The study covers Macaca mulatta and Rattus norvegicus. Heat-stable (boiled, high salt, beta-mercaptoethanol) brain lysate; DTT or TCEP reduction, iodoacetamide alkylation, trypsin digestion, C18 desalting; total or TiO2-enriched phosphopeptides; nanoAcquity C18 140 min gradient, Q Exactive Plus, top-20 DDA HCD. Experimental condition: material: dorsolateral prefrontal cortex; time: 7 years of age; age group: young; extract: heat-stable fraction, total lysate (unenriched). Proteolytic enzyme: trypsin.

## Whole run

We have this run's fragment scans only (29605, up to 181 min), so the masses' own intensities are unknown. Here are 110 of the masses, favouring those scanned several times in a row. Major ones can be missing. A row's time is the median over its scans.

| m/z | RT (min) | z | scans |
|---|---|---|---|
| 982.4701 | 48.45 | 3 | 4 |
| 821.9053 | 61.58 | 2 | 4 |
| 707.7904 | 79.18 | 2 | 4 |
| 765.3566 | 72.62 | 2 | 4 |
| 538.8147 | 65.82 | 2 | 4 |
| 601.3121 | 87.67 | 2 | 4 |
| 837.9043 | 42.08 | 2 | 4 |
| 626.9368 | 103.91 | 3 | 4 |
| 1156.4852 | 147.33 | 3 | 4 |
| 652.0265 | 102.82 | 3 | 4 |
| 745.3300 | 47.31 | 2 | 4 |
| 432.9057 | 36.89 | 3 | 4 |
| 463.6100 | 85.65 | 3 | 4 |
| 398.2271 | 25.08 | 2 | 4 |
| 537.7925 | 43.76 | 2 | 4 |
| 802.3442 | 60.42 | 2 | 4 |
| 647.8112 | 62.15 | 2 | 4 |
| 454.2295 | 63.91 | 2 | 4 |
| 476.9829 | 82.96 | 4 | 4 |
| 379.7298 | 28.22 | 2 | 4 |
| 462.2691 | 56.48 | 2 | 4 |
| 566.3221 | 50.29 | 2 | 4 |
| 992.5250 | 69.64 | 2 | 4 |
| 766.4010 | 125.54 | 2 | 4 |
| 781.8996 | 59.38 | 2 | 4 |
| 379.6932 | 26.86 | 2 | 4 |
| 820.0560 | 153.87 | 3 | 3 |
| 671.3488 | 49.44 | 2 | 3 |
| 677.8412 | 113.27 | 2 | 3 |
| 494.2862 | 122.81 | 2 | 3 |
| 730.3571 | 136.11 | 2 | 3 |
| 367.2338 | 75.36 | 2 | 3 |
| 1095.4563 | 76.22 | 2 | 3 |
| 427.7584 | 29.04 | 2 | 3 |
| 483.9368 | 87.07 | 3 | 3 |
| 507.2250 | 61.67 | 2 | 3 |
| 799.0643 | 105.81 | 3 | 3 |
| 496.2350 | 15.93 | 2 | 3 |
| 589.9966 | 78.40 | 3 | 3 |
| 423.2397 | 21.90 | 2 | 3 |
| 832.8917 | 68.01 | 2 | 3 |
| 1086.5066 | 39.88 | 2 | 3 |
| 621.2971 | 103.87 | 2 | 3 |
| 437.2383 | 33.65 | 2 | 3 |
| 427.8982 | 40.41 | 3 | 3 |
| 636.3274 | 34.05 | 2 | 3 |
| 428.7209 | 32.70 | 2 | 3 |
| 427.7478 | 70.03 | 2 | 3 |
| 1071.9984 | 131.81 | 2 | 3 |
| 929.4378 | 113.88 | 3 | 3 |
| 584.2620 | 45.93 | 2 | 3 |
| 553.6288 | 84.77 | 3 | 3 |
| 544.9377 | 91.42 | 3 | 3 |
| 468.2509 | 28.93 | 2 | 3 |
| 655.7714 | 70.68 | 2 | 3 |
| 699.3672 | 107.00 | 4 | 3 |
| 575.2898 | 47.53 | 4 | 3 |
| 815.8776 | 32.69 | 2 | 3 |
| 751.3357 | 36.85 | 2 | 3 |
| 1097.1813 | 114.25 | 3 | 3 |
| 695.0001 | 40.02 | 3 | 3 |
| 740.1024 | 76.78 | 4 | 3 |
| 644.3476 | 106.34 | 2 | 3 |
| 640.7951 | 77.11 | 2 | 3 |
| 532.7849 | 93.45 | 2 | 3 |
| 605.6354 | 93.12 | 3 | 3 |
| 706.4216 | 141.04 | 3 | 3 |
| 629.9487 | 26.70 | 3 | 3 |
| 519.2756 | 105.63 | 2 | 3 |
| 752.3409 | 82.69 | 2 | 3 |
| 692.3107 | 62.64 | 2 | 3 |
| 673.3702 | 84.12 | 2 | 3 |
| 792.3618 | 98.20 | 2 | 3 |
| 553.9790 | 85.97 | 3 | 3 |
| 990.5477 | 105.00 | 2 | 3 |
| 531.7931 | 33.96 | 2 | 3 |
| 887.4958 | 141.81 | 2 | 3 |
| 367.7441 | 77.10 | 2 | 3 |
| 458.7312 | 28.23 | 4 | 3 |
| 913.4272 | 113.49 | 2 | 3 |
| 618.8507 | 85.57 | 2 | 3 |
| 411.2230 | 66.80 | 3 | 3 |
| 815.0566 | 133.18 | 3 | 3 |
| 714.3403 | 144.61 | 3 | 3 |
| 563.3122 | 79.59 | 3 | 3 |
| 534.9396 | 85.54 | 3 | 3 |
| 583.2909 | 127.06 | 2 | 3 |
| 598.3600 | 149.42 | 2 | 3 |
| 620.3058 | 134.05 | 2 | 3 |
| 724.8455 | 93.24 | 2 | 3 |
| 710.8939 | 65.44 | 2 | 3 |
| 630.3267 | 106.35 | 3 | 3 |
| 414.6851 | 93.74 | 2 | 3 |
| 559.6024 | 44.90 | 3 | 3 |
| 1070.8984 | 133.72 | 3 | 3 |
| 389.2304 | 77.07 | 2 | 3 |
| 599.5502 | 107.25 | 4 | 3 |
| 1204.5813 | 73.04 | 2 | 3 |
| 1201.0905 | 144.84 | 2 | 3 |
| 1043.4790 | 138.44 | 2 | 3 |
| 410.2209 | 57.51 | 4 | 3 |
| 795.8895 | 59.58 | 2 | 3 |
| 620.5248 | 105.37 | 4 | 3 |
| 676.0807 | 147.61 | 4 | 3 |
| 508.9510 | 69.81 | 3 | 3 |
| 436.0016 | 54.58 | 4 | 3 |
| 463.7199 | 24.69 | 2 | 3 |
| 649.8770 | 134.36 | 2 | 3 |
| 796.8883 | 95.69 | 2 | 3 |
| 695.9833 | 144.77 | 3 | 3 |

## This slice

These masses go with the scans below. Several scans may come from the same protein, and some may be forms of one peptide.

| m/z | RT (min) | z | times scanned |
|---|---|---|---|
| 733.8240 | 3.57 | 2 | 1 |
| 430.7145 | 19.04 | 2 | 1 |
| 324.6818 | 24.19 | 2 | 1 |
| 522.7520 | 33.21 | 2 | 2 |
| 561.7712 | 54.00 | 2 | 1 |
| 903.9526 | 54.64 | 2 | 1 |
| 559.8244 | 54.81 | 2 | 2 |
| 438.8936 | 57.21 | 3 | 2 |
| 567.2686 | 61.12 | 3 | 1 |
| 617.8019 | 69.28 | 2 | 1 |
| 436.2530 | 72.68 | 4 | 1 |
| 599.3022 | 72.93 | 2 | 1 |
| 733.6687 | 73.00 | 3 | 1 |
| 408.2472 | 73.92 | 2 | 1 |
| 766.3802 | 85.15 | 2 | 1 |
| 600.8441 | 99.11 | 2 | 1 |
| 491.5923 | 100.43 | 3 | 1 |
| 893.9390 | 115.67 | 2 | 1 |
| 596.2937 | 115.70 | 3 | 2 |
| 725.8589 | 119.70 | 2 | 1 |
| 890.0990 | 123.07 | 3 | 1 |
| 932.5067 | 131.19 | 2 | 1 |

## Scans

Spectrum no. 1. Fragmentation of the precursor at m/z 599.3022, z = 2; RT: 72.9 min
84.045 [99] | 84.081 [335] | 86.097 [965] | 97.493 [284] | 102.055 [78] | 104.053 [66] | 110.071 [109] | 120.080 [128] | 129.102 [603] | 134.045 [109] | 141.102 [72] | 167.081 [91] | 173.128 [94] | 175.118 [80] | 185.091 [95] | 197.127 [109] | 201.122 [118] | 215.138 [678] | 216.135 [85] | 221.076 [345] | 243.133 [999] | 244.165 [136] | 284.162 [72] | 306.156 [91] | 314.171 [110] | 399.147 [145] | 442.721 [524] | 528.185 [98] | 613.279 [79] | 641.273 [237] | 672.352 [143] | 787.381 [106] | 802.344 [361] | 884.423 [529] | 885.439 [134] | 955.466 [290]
Best candidate: LEAPDADELPK
Match confidence: 99%
Competing matches: none close
Source protein: Aconitate hydratase, mitochondrial (ACO2, F7BKH7)
Interpreted peaks: 84.045 (immonium E-H2O); 84.081 (immonium K-NH3); 86.097 (immonium L/I); 102.055 (immonium E); 129.102 (y1-H2O); 215.138 (a2); 243.133 (b2); 244.165 (y2); 314.171 (b3); 399.147 (internal PDAD); 442.721 (y8++); 641.273 (internal PDADEL); 672.352 (y6); 787.381 (y7); 884.423 (y8); 955.466 (y9)

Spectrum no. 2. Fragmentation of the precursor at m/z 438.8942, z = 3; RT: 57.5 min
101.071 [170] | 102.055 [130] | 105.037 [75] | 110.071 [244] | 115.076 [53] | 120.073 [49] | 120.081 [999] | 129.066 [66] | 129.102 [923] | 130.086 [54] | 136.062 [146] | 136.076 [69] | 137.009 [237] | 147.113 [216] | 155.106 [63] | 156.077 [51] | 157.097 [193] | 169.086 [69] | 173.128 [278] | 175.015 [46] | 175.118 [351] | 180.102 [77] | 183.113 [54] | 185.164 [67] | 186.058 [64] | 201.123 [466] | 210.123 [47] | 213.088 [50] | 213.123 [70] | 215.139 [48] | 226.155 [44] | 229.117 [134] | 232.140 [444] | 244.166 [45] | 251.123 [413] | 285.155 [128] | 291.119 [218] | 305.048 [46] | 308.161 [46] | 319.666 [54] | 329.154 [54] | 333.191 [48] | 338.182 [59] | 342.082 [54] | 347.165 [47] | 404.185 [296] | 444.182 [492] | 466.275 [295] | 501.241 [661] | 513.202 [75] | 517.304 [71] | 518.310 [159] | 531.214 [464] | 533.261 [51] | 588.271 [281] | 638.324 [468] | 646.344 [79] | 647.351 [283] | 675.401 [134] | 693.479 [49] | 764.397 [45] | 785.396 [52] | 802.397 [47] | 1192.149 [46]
Best candidate: GVQVETISPGDGR
Match confidence: 99%
Competing matches: none close
Source protein: peptidylprolyl isomerase (EGK_02578, G7N2R1)
Interpreted peaks: 101.071 (immonium Q); 102.055 (immonium E); 129.102 (a2); 157.097 (b2); 175.118 (y1); 232.140 (y2); 251.123 (y5++); 285.155 (b3); 329.154 (y3-H2O); 347.165 (y3); 404.185 (y4); 501.241 (y5); 588.271 (y6); 802.397 (y8)
Probable second peptide in the scan: RGDDSFGDKYR, charge 3, m/z 439.21; its peaks: 338.182 (y2); 444.182 (b4); 466.275 (y3); 531.214 (b5); 638.324 (y5)

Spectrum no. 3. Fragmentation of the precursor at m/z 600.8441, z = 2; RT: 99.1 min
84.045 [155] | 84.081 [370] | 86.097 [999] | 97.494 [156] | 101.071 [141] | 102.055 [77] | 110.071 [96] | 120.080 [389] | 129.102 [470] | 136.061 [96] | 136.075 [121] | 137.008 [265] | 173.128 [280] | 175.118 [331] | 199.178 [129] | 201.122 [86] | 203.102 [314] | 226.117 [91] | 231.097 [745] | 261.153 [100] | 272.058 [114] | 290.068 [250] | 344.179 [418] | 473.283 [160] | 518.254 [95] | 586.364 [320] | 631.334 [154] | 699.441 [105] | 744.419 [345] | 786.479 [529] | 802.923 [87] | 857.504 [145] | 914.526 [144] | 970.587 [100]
Best candidate: TELILLEQNK
Match confidence: 99%
Competing matches: none close
Source protein: AHNAK nucleoprotein 2 (AHNAK2, A0A5F7ZVU6)
Interpreted peaks: 84.045 (immonium E-H2O); 84.081 (immonium K-NH3); 86.097 (immonium L/I); 101.071 (immonium Q); 102.055 (immonium E); 129.102 (y1-H2O); 203.102 (a2); 231.097 (b2); 261.153 (y2); 344.179 (b3); 518.254 (y4); 631.334 (y5); 744.419 (y6); 857.504 (y7); 970.587 (y8)

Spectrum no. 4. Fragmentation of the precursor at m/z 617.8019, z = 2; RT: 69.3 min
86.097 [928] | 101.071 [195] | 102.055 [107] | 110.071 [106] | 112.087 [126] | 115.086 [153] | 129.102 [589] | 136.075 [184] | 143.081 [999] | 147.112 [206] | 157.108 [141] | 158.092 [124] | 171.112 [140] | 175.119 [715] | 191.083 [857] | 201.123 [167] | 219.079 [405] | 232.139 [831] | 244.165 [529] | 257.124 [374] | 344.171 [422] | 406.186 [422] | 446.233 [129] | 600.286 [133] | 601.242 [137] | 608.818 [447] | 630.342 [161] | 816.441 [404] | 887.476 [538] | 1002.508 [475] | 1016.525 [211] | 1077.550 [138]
Best candidate: SMEASVDLSAPK
Match confidence: 95%
Competing matches: none close
Source protein: AHNAK nucleoprotein 2 (AHNAK2, A0A5F7ZVU6)
Interpreted peaks: 86.097 (immonium L/I); 102.055 (immonium E); 129.102 (y1-H2O); 147.112 (y1); 191.083 (a2); 219.079 (b2); 244.165 (y2); 630.342 (y6); 816.441 (y8); 887.476 (y9); 1016.525 (y10)

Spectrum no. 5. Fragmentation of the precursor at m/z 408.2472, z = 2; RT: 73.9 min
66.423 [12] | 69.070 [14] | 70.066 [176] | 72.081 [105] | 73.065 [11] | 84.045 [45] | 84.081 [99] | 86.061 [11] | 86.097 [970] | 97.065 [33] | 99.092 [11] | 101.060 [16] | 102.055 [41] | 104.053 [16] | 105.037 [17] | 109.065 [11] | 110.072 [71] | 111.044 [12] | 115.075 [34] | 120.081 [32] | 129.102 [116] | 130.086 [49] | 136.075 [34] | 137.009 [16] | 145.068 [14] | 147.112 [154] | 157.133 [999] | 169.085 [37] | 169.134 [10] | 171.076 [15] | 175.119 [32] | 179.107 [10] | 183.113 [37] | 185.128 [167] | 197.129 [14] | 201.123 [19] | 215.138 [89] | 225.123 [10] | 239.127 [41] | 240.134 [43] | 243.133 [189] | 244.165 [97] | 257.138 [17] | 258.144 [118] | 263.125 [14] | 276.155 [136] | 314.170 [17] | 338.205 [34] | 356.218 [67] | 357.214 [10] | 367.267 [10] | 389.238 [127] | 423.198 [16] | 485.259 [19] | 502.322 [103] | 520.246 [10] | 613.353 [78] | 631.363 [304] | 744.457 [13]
Best candidate: AIELLEK
Match confidence: 95%
Competing matches: none close
Source protein: Protein lin-7 homolog C (Lin7c, Q792I0, Rattus norvegicus) (or a close relative)
Interpreted peaks: 84.045 (immonium E-H2O); 84.081 (immonium K-NH3); 86.097 (immonium L/I); 102.055 (immonium E); 129.102 (y1-H2O); 130.086 (y1-NH3); 147.112 (y1); 157.133 (a2); 185.128 (b2); 215.138 (internal IE-CO); 225.123 (internal IE-H2O); 243.133 (internal IE); 258.144 (y2-H2O); 276.155 (y2); 314.170 (b3); 338.205 (internal IEL-H2O); 356.218 (internal IEL); 389.238 (y3); 485.259 (internal ELLE); 502.322 (y4); 613.353 (y5-H2O); 631.363 (y5)

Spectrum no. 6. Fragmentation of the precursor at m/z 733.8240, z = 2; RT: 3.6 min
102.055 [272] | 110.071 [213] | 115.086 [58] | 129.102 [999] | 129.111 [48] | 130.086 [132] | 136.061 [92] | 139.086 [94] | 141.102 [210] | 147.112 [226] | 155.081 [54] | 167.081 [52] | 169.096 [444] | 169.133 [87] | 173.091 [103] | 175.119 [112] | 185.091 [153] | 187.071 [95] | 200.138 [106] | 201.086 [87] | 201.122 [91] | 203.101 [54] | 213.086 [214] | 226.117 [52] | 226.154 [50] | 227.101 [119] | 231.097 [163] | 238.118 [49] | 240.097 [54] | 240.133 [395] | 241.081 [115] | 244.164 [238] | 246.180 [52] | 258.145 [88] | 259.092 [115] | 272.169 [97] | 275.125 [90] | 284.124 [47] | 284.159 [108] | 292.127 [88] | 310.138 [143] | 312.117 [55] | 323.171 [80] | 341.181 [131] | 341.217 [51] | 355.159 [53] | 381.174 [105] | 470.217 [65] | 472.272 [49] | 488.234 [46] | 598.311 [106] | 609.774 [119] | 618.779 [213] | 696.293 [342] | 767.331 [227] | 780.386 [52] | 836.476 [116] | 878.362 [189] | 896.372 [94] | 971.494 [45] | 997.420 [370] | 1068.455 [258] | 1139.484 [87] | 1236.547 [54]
Best candidate: ETPAATEAPSST(+79.97)PK
Match confidence: 35%
Competing matches: ETPAATEAPSS(+79.97)TPK (30%); ETPAATEAPS(+79.97)STPK (30%)
These differ only in where the modification sits.
Source protein: Brain abundant membrane attached signal protein 1 (BASP1, H9ERL9)
Interpreted peaks (best match): 102.055 (a1); 129.102 (y1-H2O); 130.086 (y1-NH3); 141.102 (internal PA-CO); 147.112 (y1); 155.081 (internal AT-H2O); 167.081 (internal PS-H2O); 169.096 (internal PA); 173.091 (internal AT); 185.091 (internal PS); 201.086 (internal EA); 203.101 (a2); 213.086 (b2-H2O); 226.154 (y2-H2O); 231.097 (b2); 240.133 (internal PAA); 244.164 (y2); 310.138 (b3-H2O); 341.181 (internal TPAA); 381.174 (b4-H2O); 598.311 (y6-H3PO4); 609.774 (y12-H2O++); 618.779 (y12++); 696.293 (y6); 767.331 (y7); 878.362 (y8-H2O); 896.372 (y8); 997.420 (y9); 1068.455 (y10); 1139.484 (y11); 1236.547 (y12)

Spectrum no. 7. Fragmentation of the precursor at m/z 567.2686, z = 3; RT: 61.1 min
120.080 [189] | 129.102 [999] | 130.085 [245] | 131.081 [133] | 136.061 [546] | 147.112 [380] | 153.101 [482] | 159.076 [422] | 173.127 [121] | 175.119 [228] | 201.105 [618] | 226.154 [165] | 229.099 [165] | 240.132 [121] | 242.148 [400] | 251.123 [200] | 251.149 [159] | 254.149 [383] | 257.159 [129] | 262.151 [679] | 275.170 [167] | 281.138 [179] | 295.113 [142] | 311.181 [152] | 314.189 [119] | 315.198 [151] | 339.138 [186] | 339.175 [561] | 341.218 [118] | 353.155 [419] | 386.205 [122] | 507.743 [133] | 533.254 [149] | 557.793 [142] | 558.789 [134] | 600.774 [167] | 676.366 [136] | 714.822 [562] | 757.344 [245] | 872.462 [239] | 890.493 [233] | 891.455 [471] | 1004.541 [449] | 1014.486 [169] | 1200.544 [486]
Best candidate: ASLPMGEGSISHEEQK
Match confidence: 99%
Competing matches: none close
Source protein: Coiled-coil-helix-coiled-coil-helix domain containing 6 (CHCHD6, A0A1D5RJH8)
Interpreted peaks: 129.102 (y1-H2O); 130.085 (y1-NH3); 131.081 (a2); 147.112 (y1); 159.076 (b2); 254.149 (b3-H2O); 257.159 (y2-H2O); 275.170 (y2); 386.205 (y3-H2O); 507.743 (y9++); 533.254 (y4); 600.774 (y11++); 714.822 (y13++); 757.344 (y6); 1014.486 (y9); 1200.544 (y11)

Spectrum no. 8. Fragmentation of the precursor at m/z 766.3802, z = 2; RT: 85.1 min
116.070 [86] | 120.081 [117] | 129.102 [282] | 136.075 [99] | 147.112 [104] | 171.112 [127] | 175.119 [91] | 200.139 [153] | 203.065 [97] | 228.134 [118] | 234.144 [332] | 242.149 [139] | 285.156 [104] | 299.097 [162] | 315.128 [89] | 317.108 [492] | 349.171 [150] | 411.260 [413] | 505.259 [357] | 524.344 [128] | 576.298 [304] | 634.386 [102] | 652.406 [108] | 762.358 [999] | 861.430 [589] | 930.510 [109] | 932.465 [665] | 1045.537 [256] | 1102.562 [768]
Best candidate: DSNLGLAVGEAGVDSK
Match confidence: 99%
Competing matches: none close
Source protein: AHNAK nucleoprotein 2 (AHNAK2, A0A5F7ZVU6)
Interpreted peaks: 129.102 (y1-H2O); 147.112 (y1); 171.112 (internal LG); 200.139 (internal NL-CO); 203.065 (b2); 228.134 (internal NL); 234.144 (y2); 242.149 (internal GLA); 285.156 (internal NLG); 299.097 (b3-H2O); 315.128 (internal GEAG); 317.108 (b3); 349.171 (y3); 505.259 (y5); 576.298 (y6); 762.358 (y8); 861.430 (y9); 932.465 (y10); 1045.537 (y11); 1102.562 (y12)

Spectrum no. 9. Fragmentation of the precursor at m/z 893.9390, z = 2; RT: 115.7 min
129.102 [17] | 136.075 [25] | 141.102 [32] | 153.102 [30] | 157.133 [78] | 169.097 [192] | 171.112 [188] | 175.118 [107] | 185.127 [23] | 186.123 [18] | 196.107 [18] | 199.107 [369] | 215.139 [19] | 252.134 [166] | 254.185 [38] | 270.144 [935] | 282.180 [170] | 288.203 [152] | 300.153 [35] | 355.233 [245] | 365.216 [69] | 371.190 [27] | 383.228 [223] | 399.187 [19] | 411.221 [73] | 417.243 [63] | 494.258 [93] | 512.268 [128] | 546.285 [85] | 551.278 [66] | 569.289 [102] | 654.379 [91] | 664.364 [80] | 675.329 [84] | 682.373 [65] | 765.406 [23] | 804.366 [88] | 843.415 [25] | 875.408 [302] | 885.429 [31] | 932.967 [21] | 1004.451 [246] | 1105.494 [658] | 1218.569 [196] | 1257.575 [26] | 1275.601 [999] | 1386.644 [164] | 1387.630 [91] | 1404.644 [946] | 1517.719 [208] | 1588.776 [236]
Best candidate: TPAIEGLTEAEEEELR
Match confidence: 99%
Competing matches: none close
Source protein: Tumor protein D54 (EGK_02172, A0A8J8XTN6)
Interpreted peaks: 141.102 (internal PA-CO); 157.133 (internal AI-CO); 169.097 (internal PA); 171.112 (a2); 175.118 (y1); 185.127 (internal AI); 199.107 (b2); 215.139 (internal LT); 252.134 (b3-H2O); 270.144 (b3); 282.180 (internal PAI); 288.203 (y2); 300.153 (internal IEG); 355.233 (a4); 365.216 (b4-H2O); 371.190 (internal AIEG); 383.228 (b4); 411.221 (internal PAIE); 417.243 (y3); 494.258 (b5-H2O); 512.268 (b5); 546.285 (y4); 551.278 (b6-H2O); 569.289 (b6); 654.379 (a7); 664.364 (b7-H2O); 675.329 (y5); 682.373 (b7); 765.406 (b8-H2O); 804.366 (y6); 843.415 (y15++); 875.408 (y7); 885.429 (prec-NH3++); 1004.451 (y8); 1105.494 (y9); 1218.569 (y10); 1257.575 (y11-H2O); 1275.601 (y11); 1386.644 (y12-H2O); 1387.630 (y12-NH3); 1404.644 (y12); 1517.719 (y13); 1588.776 (y14)

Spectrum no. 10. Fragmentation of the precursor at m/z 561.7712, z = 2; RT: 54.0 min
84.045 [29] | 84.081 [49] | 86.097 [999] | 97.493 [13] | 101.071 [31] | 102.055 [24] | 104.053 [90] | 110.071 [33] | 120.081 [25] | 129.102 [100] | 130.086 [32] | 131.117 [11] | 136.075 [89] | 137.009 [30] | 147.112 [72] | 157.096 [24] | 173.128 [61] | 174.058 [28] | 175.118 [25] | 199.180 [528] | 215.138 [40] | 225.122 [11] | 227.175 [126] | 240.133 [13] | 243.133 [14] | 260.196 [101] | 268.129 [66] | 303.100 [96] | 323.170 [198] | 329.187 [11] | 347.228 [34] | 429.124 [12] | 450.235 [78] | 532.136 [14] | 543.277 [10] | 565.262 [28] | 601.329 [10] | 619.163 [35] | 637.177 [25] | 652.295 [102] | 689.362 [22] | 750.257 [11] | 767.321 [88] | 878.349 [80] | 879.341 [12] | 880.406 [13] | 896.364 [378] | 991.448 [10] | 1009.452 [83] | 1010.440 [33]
Best candidate: IIEDSDCSIK
Match confidence: 99%
Competing matches: none close
Source protein: A-kinase anchor protein 5 (AKAP5, H9EXM2)
Interpreted peaks: 84.045 (immonium E-H2O); 84.081 (immonium K-NH3); 86.097 (immonium L/I); 102.055 (immonium E); 129.102 (y1-H2O); 130.086 (y1-NH3); 147.112 (y1); 199.180 (a2); 215.138 (internal IE-CO); 225.122 (internal IE-H2O); 227.175 (b2); 243.133 (internal IE); 260.196 (y2); 347.228 (y3); 450.235 (y4); 565.262 (y5); 652.295 (y6); 767.321 (y7); 878.349 (y8-H2O); 879.341 (y8-NH3); 896.364 (y8); 1009.452 (y9)

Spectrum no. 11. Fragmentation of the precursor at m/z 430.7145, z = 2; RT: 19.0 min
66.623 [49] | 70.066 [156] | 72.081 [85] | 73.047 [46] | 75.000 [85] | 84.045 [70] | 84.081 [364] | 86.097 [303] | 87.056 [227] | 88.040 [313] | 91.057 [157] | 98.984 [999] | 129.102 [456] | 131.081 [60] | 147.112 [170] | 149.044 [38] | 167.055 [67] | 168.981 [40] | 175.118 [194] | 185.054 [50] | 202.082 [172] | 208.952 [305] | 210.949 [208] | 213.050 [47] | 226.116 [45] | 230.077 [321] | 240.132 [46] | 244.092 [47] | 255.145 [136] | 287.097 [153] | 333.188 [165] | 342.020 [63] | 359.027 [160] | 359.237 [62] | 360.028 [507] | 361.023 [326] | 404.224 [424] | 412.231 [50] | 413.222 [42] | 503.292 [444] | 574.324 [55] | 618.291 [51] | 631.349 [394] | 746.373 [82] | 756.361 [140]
Best candidate: NDGAVAGTR
Match confidence: 99%
Competing matches: none close
Source protein: CAP-Gly domain-containing linker protein 1 isoform a (CLIP1, H9FY73) (or a close relative)
Interpreted peaks: 72.081 (immonium V); 87.056 (a1); 88.040 (immonium D); 175.118 (y1); 202.082 (a2); 213.050 (b2-NH3); 230.077 (b2); 244.092 (internal DGA); 287.097 (b3); 333.188 (y3); 404.224 (y4); 503.292 (y5); 574.324 (y6); 631.349 (y7); 746.373 (y8)

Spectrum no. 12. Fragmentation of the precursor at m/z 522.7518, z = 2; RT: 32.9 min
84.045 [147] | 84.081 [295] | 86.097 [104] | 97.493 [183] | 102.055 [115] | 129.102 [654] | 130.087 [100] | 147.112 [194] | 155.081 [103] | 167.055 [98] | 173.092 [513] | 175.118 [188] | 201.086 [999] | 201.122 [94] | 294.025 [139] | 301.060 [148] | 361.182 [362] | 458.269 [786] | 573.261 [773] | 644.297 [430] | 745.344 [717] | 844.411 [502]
Best candidate: AEVTAPDGER
Match confidence: 99%
Competing matches: none close
Source protein: AHNAK nucleoprotein 2 (AHNAK2, A0A5F7ZVU6)
Interpreted peaks: 84.045 (immonium E-H2O); 102.055 (immonium E); 173.092 (a2); 175.118 (y1); 201.086 (b2); 201.122 (internal VT); 361.182 (y3); 573.261 (y5); 644.297 (y6); 745.344 (y7); 844.411 (y8)

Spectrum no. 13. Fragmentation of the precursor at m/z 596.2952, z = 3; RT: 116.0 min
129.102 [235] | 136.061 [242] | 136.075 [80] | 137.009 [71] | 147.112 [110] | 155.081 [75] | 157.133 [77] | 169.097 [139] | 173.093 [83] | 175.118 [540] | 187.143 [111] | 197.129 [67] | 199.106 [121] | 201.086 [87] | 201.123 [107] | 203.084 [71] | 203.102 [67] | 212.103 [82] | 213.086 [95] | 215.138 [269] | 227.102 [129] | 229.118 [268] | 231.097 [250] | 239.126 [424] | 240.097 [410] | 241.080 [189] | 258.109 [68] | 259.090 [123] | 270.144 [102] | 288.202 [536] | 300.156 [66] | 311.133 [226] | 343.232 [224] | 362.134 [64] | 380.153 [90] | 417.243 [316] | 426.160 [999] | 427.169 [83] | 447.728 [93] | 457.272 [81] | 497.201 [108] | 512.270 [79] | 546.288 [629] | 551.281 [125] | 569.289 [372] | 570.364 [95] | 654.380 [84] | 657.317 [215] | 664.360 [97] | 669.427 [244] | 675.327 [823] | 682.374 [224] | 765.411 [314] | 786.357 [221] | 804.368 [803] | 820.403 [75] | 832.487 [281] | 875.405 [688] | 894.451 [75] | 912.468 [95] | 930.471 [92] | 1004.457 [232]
Same neutral mass as scan 9, in a different charge state and at about the same time. Shared peaks include that scan's y1, y2, y3, y4, y5, y6, y7 and y8.
Best candidate: TPAIEGLTEAEEEELR
Match confidence: 99%
Competing matches: none close
Source protein: Tumor protein D54 (EGK_02172, A0A8J8XTN6)
Interpreted peaks: 169.097 (internal PA); 173.093 (internal EA-CO); 175.118 (y1); 187.143 (internal LT-CO); 197.129 (internal LT-H2O); 199.106 (b2); 201.086 (internal EA); 203.102 (internal TE-CO); 213.086 (internal TE-H2O); 215.138 (internal LT); 231.097 (internal TE); 241.080 (internal EE-H2O); 259.090 (internal EE); 270.144 (b3); 288.202 (y2); 300.156 (internal IEG); 417.243 (y3); 512.270 (b5); 546.288 (y4); 551.281 (b6-H2O); 569.289 (b6); 654.380 (a7); 657.317 (y5-H2O); 664.360 (b7-H2O); 675.327 (y5); 682.374 (b7); 765.411 (b8-H2O); 786.357 (y6-H2O); 804.368 (y6); 875.405 (y7); 894.451 (b9-H2O); 912.468 (b9); 1004.457 (y8)

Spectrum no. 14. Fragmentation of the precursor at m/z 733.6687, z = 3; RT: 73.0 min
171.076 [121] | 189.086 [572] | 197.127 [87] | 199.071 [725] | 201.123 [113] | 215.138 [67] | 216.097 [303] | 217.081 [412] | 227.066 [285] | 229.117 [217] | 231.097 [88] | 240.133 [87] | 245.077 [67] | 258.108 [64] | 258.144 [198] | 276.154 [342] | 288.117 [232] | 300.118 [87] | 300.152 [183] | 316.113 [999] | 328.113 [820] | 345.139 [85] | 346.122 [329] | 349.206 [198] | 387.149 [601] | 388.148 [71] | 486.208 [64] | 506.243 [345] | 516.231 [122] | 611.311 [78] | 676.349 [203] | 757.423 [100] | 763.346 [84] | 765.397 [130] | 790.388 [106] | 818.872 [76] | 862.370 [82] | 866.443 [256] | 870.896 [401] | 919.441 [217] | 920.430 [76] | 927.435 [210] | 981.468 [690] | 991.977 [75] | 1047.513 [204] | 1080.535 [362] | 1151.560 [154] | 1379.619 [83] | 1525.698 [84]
Best candidate: DTELSQESDFKENGITEEK
Match confidence: 99%
Competing matches: none close
Source protein: A-kinase anchor protein 5 (AKAP5, H9EXM2)
Interpreted peaks: 189.086 (a2); 197.127 (internal IT-H2O); 199.071 (b2-H2O); 201.123 (internal LS); 215.138 (internal IT); 216.097 (internal SQ); 217.081 (b2); 231.097 (internal TE); 258.108 (internal QE); 258.144 (y2-H2O); 276.154 (y2); 328.113 (b3-H2O); 345.139 (internal SQE); 346.122 (b3); 506.243 (y4); 676.349 (y6); 763.346 (y13++); 790.388 (y7); 818.872 (y14-NH3++); 862.370 (y15-NH3++); 870.896 (y15++); 919.441 (y8); 927.435 (y16++); 1047.513 (y9); 1379.619 (y12-NH3); 1525.698 (y13)

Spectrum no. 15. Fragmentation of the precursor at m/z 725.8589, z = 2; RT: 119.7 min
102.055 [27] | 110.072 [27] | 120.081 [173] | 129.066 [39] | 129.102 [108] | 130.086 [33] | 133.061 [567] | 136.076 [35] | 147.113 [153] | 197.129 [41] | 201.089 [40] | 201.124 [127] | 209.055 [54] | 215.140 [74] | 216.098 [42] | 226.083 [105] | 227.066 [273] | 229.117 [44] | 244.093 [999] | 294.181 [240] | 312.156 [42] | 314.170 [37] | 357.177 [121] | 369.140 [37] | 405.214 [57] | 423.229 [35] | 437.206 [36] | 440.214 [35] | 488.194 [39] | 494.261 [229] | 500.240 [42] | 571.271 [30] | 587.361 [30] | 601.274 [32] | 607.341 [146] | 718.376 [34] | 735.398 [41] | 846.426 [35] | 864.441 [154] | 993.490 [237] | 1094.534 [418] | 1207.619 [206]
Best candidate: no reliable match

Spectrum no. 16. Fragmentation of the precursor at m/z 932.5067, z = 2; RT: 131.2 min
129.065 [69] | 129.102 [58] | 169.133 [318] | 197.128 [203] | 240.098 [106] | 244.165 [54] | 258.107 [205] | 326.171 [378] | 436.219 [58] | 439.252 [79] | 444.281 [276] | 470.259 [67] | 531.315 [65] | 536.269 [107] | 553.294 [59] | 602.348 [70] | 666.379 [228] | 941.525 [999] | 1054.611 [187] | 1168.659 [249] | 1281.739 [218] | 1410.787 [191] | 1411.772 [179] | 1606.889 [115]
Best candidate: EQPVELNLPLEASPISK
Match confidence: 99%
Competing matches: none close
Source protein: AHNAK nucleoprotein 2 (AHNAK2, A0A5F7ZVU6)
Interpreted peaks: 129.102 (y1-H2O); 169.133 (internal PV-CO); 197.128 (internal PV); 240.098 (b2-H2O); 258.107 (b2); 326.171 (internal PVE); 436.219 (b4-H2O); 439.252 (internal PVEL); 444.281 (y4); 470.259 (internal ELNL); 531.315 (y5); 553.294 (internal PVELN); 602.348 (y6); 666.379 (internal PVELNL); 941.525 (y9); 1054.611 (y10); 1168.659 (y11); 1281.739 (y12); 1410.787 (y13); 1606.889 (y15)

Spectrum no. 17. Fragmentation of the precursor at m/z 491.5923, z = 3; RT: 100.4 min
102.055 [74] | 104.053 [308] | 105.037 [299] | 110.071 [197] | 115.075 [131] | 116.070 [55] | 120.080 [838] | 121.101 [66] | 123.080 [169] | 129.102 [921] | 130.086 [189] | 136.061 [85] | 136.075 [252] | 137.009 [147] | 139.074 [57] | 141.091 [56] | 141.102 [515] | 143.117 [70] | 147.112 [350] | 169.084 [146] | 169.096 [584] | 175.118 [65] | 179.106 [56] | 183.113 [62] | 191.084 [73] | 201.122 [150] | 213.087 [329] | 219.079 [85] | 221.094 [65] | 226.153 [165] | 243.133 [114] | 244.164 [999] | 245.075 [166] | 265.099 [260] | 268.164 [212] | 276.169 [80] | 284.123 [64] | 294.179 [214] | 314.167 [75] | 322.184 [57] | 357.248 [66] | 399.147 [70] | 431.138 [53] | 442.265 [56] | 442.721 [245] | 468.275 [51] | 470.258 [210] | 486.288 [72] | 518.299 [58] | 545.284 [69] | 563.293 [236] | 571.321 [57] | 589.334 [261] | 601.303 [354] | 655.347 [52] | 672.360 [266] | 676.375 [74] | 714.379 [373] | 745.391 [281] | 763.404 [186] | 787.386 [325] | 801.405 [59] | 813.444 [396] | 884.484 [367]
Relative to scan 1, the neutral mass is about 275.17 Da heavier. Shared peaks include that scan's y2, y6, y7 and y8++. Shifted by that mass: scan 1's b2 to 518.299 (b4 here), b3 to 589.334 (b5 here).
Best candidate: FKLEAPDADELPK
Match confidence: 99%
Competing matches: none close
Source protein: Aconitate hydratase, mitochondrial (ACO2, F7BKH7)
Interpreted peaks: 102.055 (immonium E); 120.080 (immonium F); 129.102 (y1-H2O); 130.086 (y1-NH3); 147.112 (y1); 226.153 (y2-H2O); 244.164 (y2); 276.169 (b2); 284.123 (internal APD); 314.167 (internal LEA); 357.248 (y3); 399.147 (internal PDAD); 431.138 (internal DADE); 442.265 (internal KLEA); 442.721 (y8++); 468.275 (y4-H2O); 486.288 (y4); 518.299 (b4); 571.321 (b5-H2O); 589.334 (b5); 672.360 (y6); 787.386 (y7); 801.405 (b7)

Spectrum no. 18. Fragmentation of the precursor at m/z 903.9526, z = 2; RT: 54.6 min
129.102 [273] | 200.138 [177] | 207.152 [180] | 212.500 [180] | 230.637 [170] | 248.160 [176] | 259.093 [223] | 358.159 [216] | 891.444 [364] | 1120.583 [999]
Best candidate: VEEESITKGDLETQTK
Match confidence: 90%
Competing matches: none close
Source protein: CAP-Gly domain-containing linker protein 1 isoform a (CLIP1, H9FY73)
Interpreted peaks: 129.102 (y1-H2O); 248.160 (y2); 259.093 (internal EE); 358.159 (b3); 891.444 (y8); 1120.583 (y10)

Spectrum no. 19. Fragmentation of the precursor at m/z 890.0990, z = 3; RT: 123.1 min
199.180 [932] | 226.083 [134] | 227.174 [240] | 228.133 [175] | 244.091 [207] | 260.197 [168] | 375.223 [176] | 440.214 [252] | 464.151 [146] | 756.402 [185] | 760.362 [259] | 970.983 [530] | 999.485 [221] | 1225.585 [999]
Best candidate: ILNEDGSPNLDFKPEDQPHFDIK
Match confidence: 90%
Competing matches: none close
Source protein: Neudesin (NENF, F6UN10)
Interpreted peaks: 199.180 (a2); 226.083 (internal NE-H2O); 227.174 (b2); 228.133 (internal LN); 244.091 (internal NE); 260.197 (y2); 375.223 (y3); 440.214 (internal PNLD); 756.402 (y6); 999.485 (y8); 1225.585 (y10)

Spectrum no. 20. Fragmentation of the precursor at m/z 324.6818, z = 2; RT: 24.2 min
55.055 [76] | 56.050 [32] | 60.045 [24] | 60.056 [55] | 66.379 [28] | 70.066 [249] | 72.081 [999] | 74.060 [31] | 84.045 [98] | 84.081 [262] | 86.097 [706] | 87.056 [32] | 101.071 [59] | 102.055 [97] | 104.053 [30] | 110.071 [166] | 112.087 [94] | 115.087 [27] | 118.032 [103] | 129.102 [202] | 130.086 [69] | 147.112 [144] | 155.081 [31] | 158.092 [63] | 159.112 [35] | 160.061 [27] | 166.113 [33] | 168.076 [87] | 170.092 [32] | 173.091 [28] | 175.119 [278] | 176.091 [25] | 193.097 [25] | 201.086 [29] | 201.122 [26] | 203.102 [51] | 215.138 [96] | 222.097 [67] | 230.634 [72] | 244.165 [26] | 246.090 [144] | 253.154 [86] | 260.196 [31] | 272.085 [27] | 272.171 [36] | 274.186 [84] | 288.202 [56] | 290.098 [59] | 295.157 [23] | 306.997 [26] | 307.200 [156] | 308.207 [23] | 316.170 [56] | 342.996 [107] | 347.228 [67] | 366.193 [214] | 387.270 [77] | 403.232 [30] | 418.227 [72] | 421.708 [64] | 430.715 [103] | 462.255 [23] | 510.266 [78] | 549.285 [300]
Best candidate: no confident match

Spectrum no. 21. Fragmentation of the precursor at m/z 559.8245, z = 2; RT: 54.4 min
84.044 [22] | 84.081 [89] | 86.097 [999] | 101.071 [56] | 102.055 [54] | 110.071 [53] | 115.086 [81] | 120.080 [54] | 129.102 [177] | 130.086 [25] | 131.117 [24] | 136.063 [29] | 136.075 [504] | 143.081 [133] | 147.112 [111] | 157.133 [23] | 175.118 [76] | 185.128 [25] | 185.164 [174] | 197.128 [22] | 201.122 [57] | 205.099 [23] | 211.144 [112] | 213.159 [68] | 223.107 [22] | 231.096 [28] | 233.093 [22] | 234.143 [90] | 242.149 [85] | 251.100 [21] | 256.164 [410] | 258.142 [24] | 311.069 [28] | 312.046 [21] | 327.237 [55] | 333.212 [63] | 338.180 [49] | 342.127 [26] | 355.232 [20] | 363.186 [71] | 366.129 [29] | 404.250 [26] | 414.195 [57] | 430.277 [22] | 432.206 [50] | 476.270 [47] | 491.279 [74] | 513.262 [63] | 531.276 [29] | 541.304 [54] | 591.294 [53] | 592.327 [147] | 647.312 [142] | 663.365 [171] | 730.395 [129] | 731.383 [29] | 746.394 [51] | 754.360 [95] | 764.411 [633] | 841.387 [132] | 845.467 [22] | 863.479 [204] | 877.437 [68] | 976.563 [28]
Best candidate: AALVTATSAVSK
Match confidence: 75%
Competing matches: none close
Interpreted peaks: 84.081 (immonium K-NH3); 86.097 (immonium L/I); 115.086 (a2); 129.102 (y1-H2O); 130.086 (y1-NH3); 143.081 (b2); 147.112 (y1); 157.133 (internal AL-CO); 185.128 (internal AL); 185.164 (internal LV-CO); 201.122 (internal VT); 213.159 (internal LV); 234.143 (y2); 256.164 (b3); 258.142 (internal SAV); 327.237 (a4); 333.212 (y3); 355.232 (b4); 404.250 (y4); 491.279 (y5); 592.327 (y6); 663.365 (y7); 746.394 (y8-H2O); 764.411 (y8); 845.467 (y9-H2O); 863.479 (y9); 976.563 (y10)

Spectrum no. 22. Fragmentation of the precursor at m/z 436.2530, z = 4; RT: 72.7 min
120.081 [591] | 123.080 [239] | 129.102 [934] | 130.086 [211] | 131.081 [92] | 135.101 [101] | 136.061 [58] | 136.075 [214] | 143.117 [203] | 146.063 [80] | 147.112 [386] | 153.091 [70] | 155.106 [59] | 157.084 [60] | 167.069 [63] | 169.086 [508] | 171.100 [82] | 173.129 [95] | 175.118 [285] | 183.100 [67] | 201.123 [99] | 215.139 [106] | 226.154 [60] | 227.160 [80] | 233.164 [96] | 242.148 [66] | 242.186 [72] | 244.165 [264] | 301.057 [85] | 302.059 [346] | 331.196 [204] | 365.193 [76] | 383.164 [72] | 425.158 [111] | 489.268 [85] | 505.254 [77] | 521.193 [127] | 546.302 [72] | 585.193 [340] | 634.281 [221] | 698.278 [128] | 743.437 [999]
Best candidate: no reliable match

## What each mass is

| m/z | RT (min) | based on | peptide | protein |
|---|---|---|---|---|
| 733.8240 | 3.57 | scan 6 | ETPAATEAPSST(+79.97)PK (site uncertain) | BASP1 |
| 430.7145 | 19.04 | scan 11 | NDGAVAGTR | CLIP1 (or a close relative) |
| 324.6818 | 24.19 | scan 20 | not assigned | - |
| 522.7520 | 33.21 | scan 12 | AEVTAPDGER | AHNAK2 |
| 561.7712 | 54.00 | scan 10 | IIEDSDCSIK | AKAP5 |
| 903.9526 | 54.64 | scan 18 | VEEESITKGDLETQTK | CLIP1 |
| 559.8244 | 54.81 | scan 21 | AALVTATSAVSK (uncertain) | - |
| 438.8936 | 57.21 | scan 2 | GVQVETISPGDGR | peptidylprolyl isomerase (G7N2R1) |
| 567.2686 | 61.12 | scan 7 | ASLPMGEGSISHEEQK | CHCHD6 |
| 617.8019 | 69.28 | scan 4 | SMEASVDLSAPK | AHNAK2 |
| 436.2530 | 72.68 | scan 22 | not assigned | - |
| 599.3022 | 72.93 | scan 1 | LEAPDADELPK | ACO2 |
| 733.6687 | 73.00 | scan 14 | DTELSQESDFKENGITEEK | AKAP5 |
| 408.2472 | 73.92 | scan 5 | AIELLEK | Lin7c (or a close relative) |
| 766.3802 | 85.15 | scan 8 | DSNLGLAVGEAGVDSK | AHNAK2 |
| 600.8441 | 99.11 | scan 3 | TELILLEQNK | AHNAK2 |
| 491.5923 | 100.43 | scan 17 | FKLEAPDADELPK | ACO2 |
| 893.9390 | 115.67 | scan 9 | TPAIEGLTEAEEEELR | Tumor protein D54 (A0A8J8XTN6) |
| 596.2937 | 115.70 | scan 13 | TPAIEGLTEAEEEELR | Tumor protein D54 (A0A8J8XTN6) |
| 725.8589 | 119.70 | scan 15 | not assigned | - |
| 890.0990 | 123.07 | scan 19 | ILNEDGSPNLDFKPEDQPHFDIK | NENF |
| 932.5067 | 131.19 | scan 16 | EQPVELNLPLEASPISK | AHNAK2 |

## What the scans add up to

- Scans 1 and 17: 2 peptides of Aconitate hydratase, mitochondrial (ACO2, F7BKH7). These scans cover residues 522-534 of its 780 residues.
- Scans 3, 4, 8, 12 and 16: 5 peptides of AHNAK nucleoprotein 2 (AHNAK2, A0A5F7ZVU6). These scans cover residues 1338-1347, 2371-2382, 4846-4861, 5609-5625 and 5933-5942 of its 5953 residues.
- Scans 10 and 14: 2 peptides of A-kinase anchor protein 5 (AKAP5, H9EXM2). These scans cover residues 144-153 and 308-326 of its 427 residues.
- Scans 11 and 18: 2 peptides of CAP-Gly domain-containing linker protein 1 isoform a (CLIP1, H9FY73). These scans cover residues 253-261 and 445-460 of its 1429 residues. 1 of the peptides could also come from a close relative.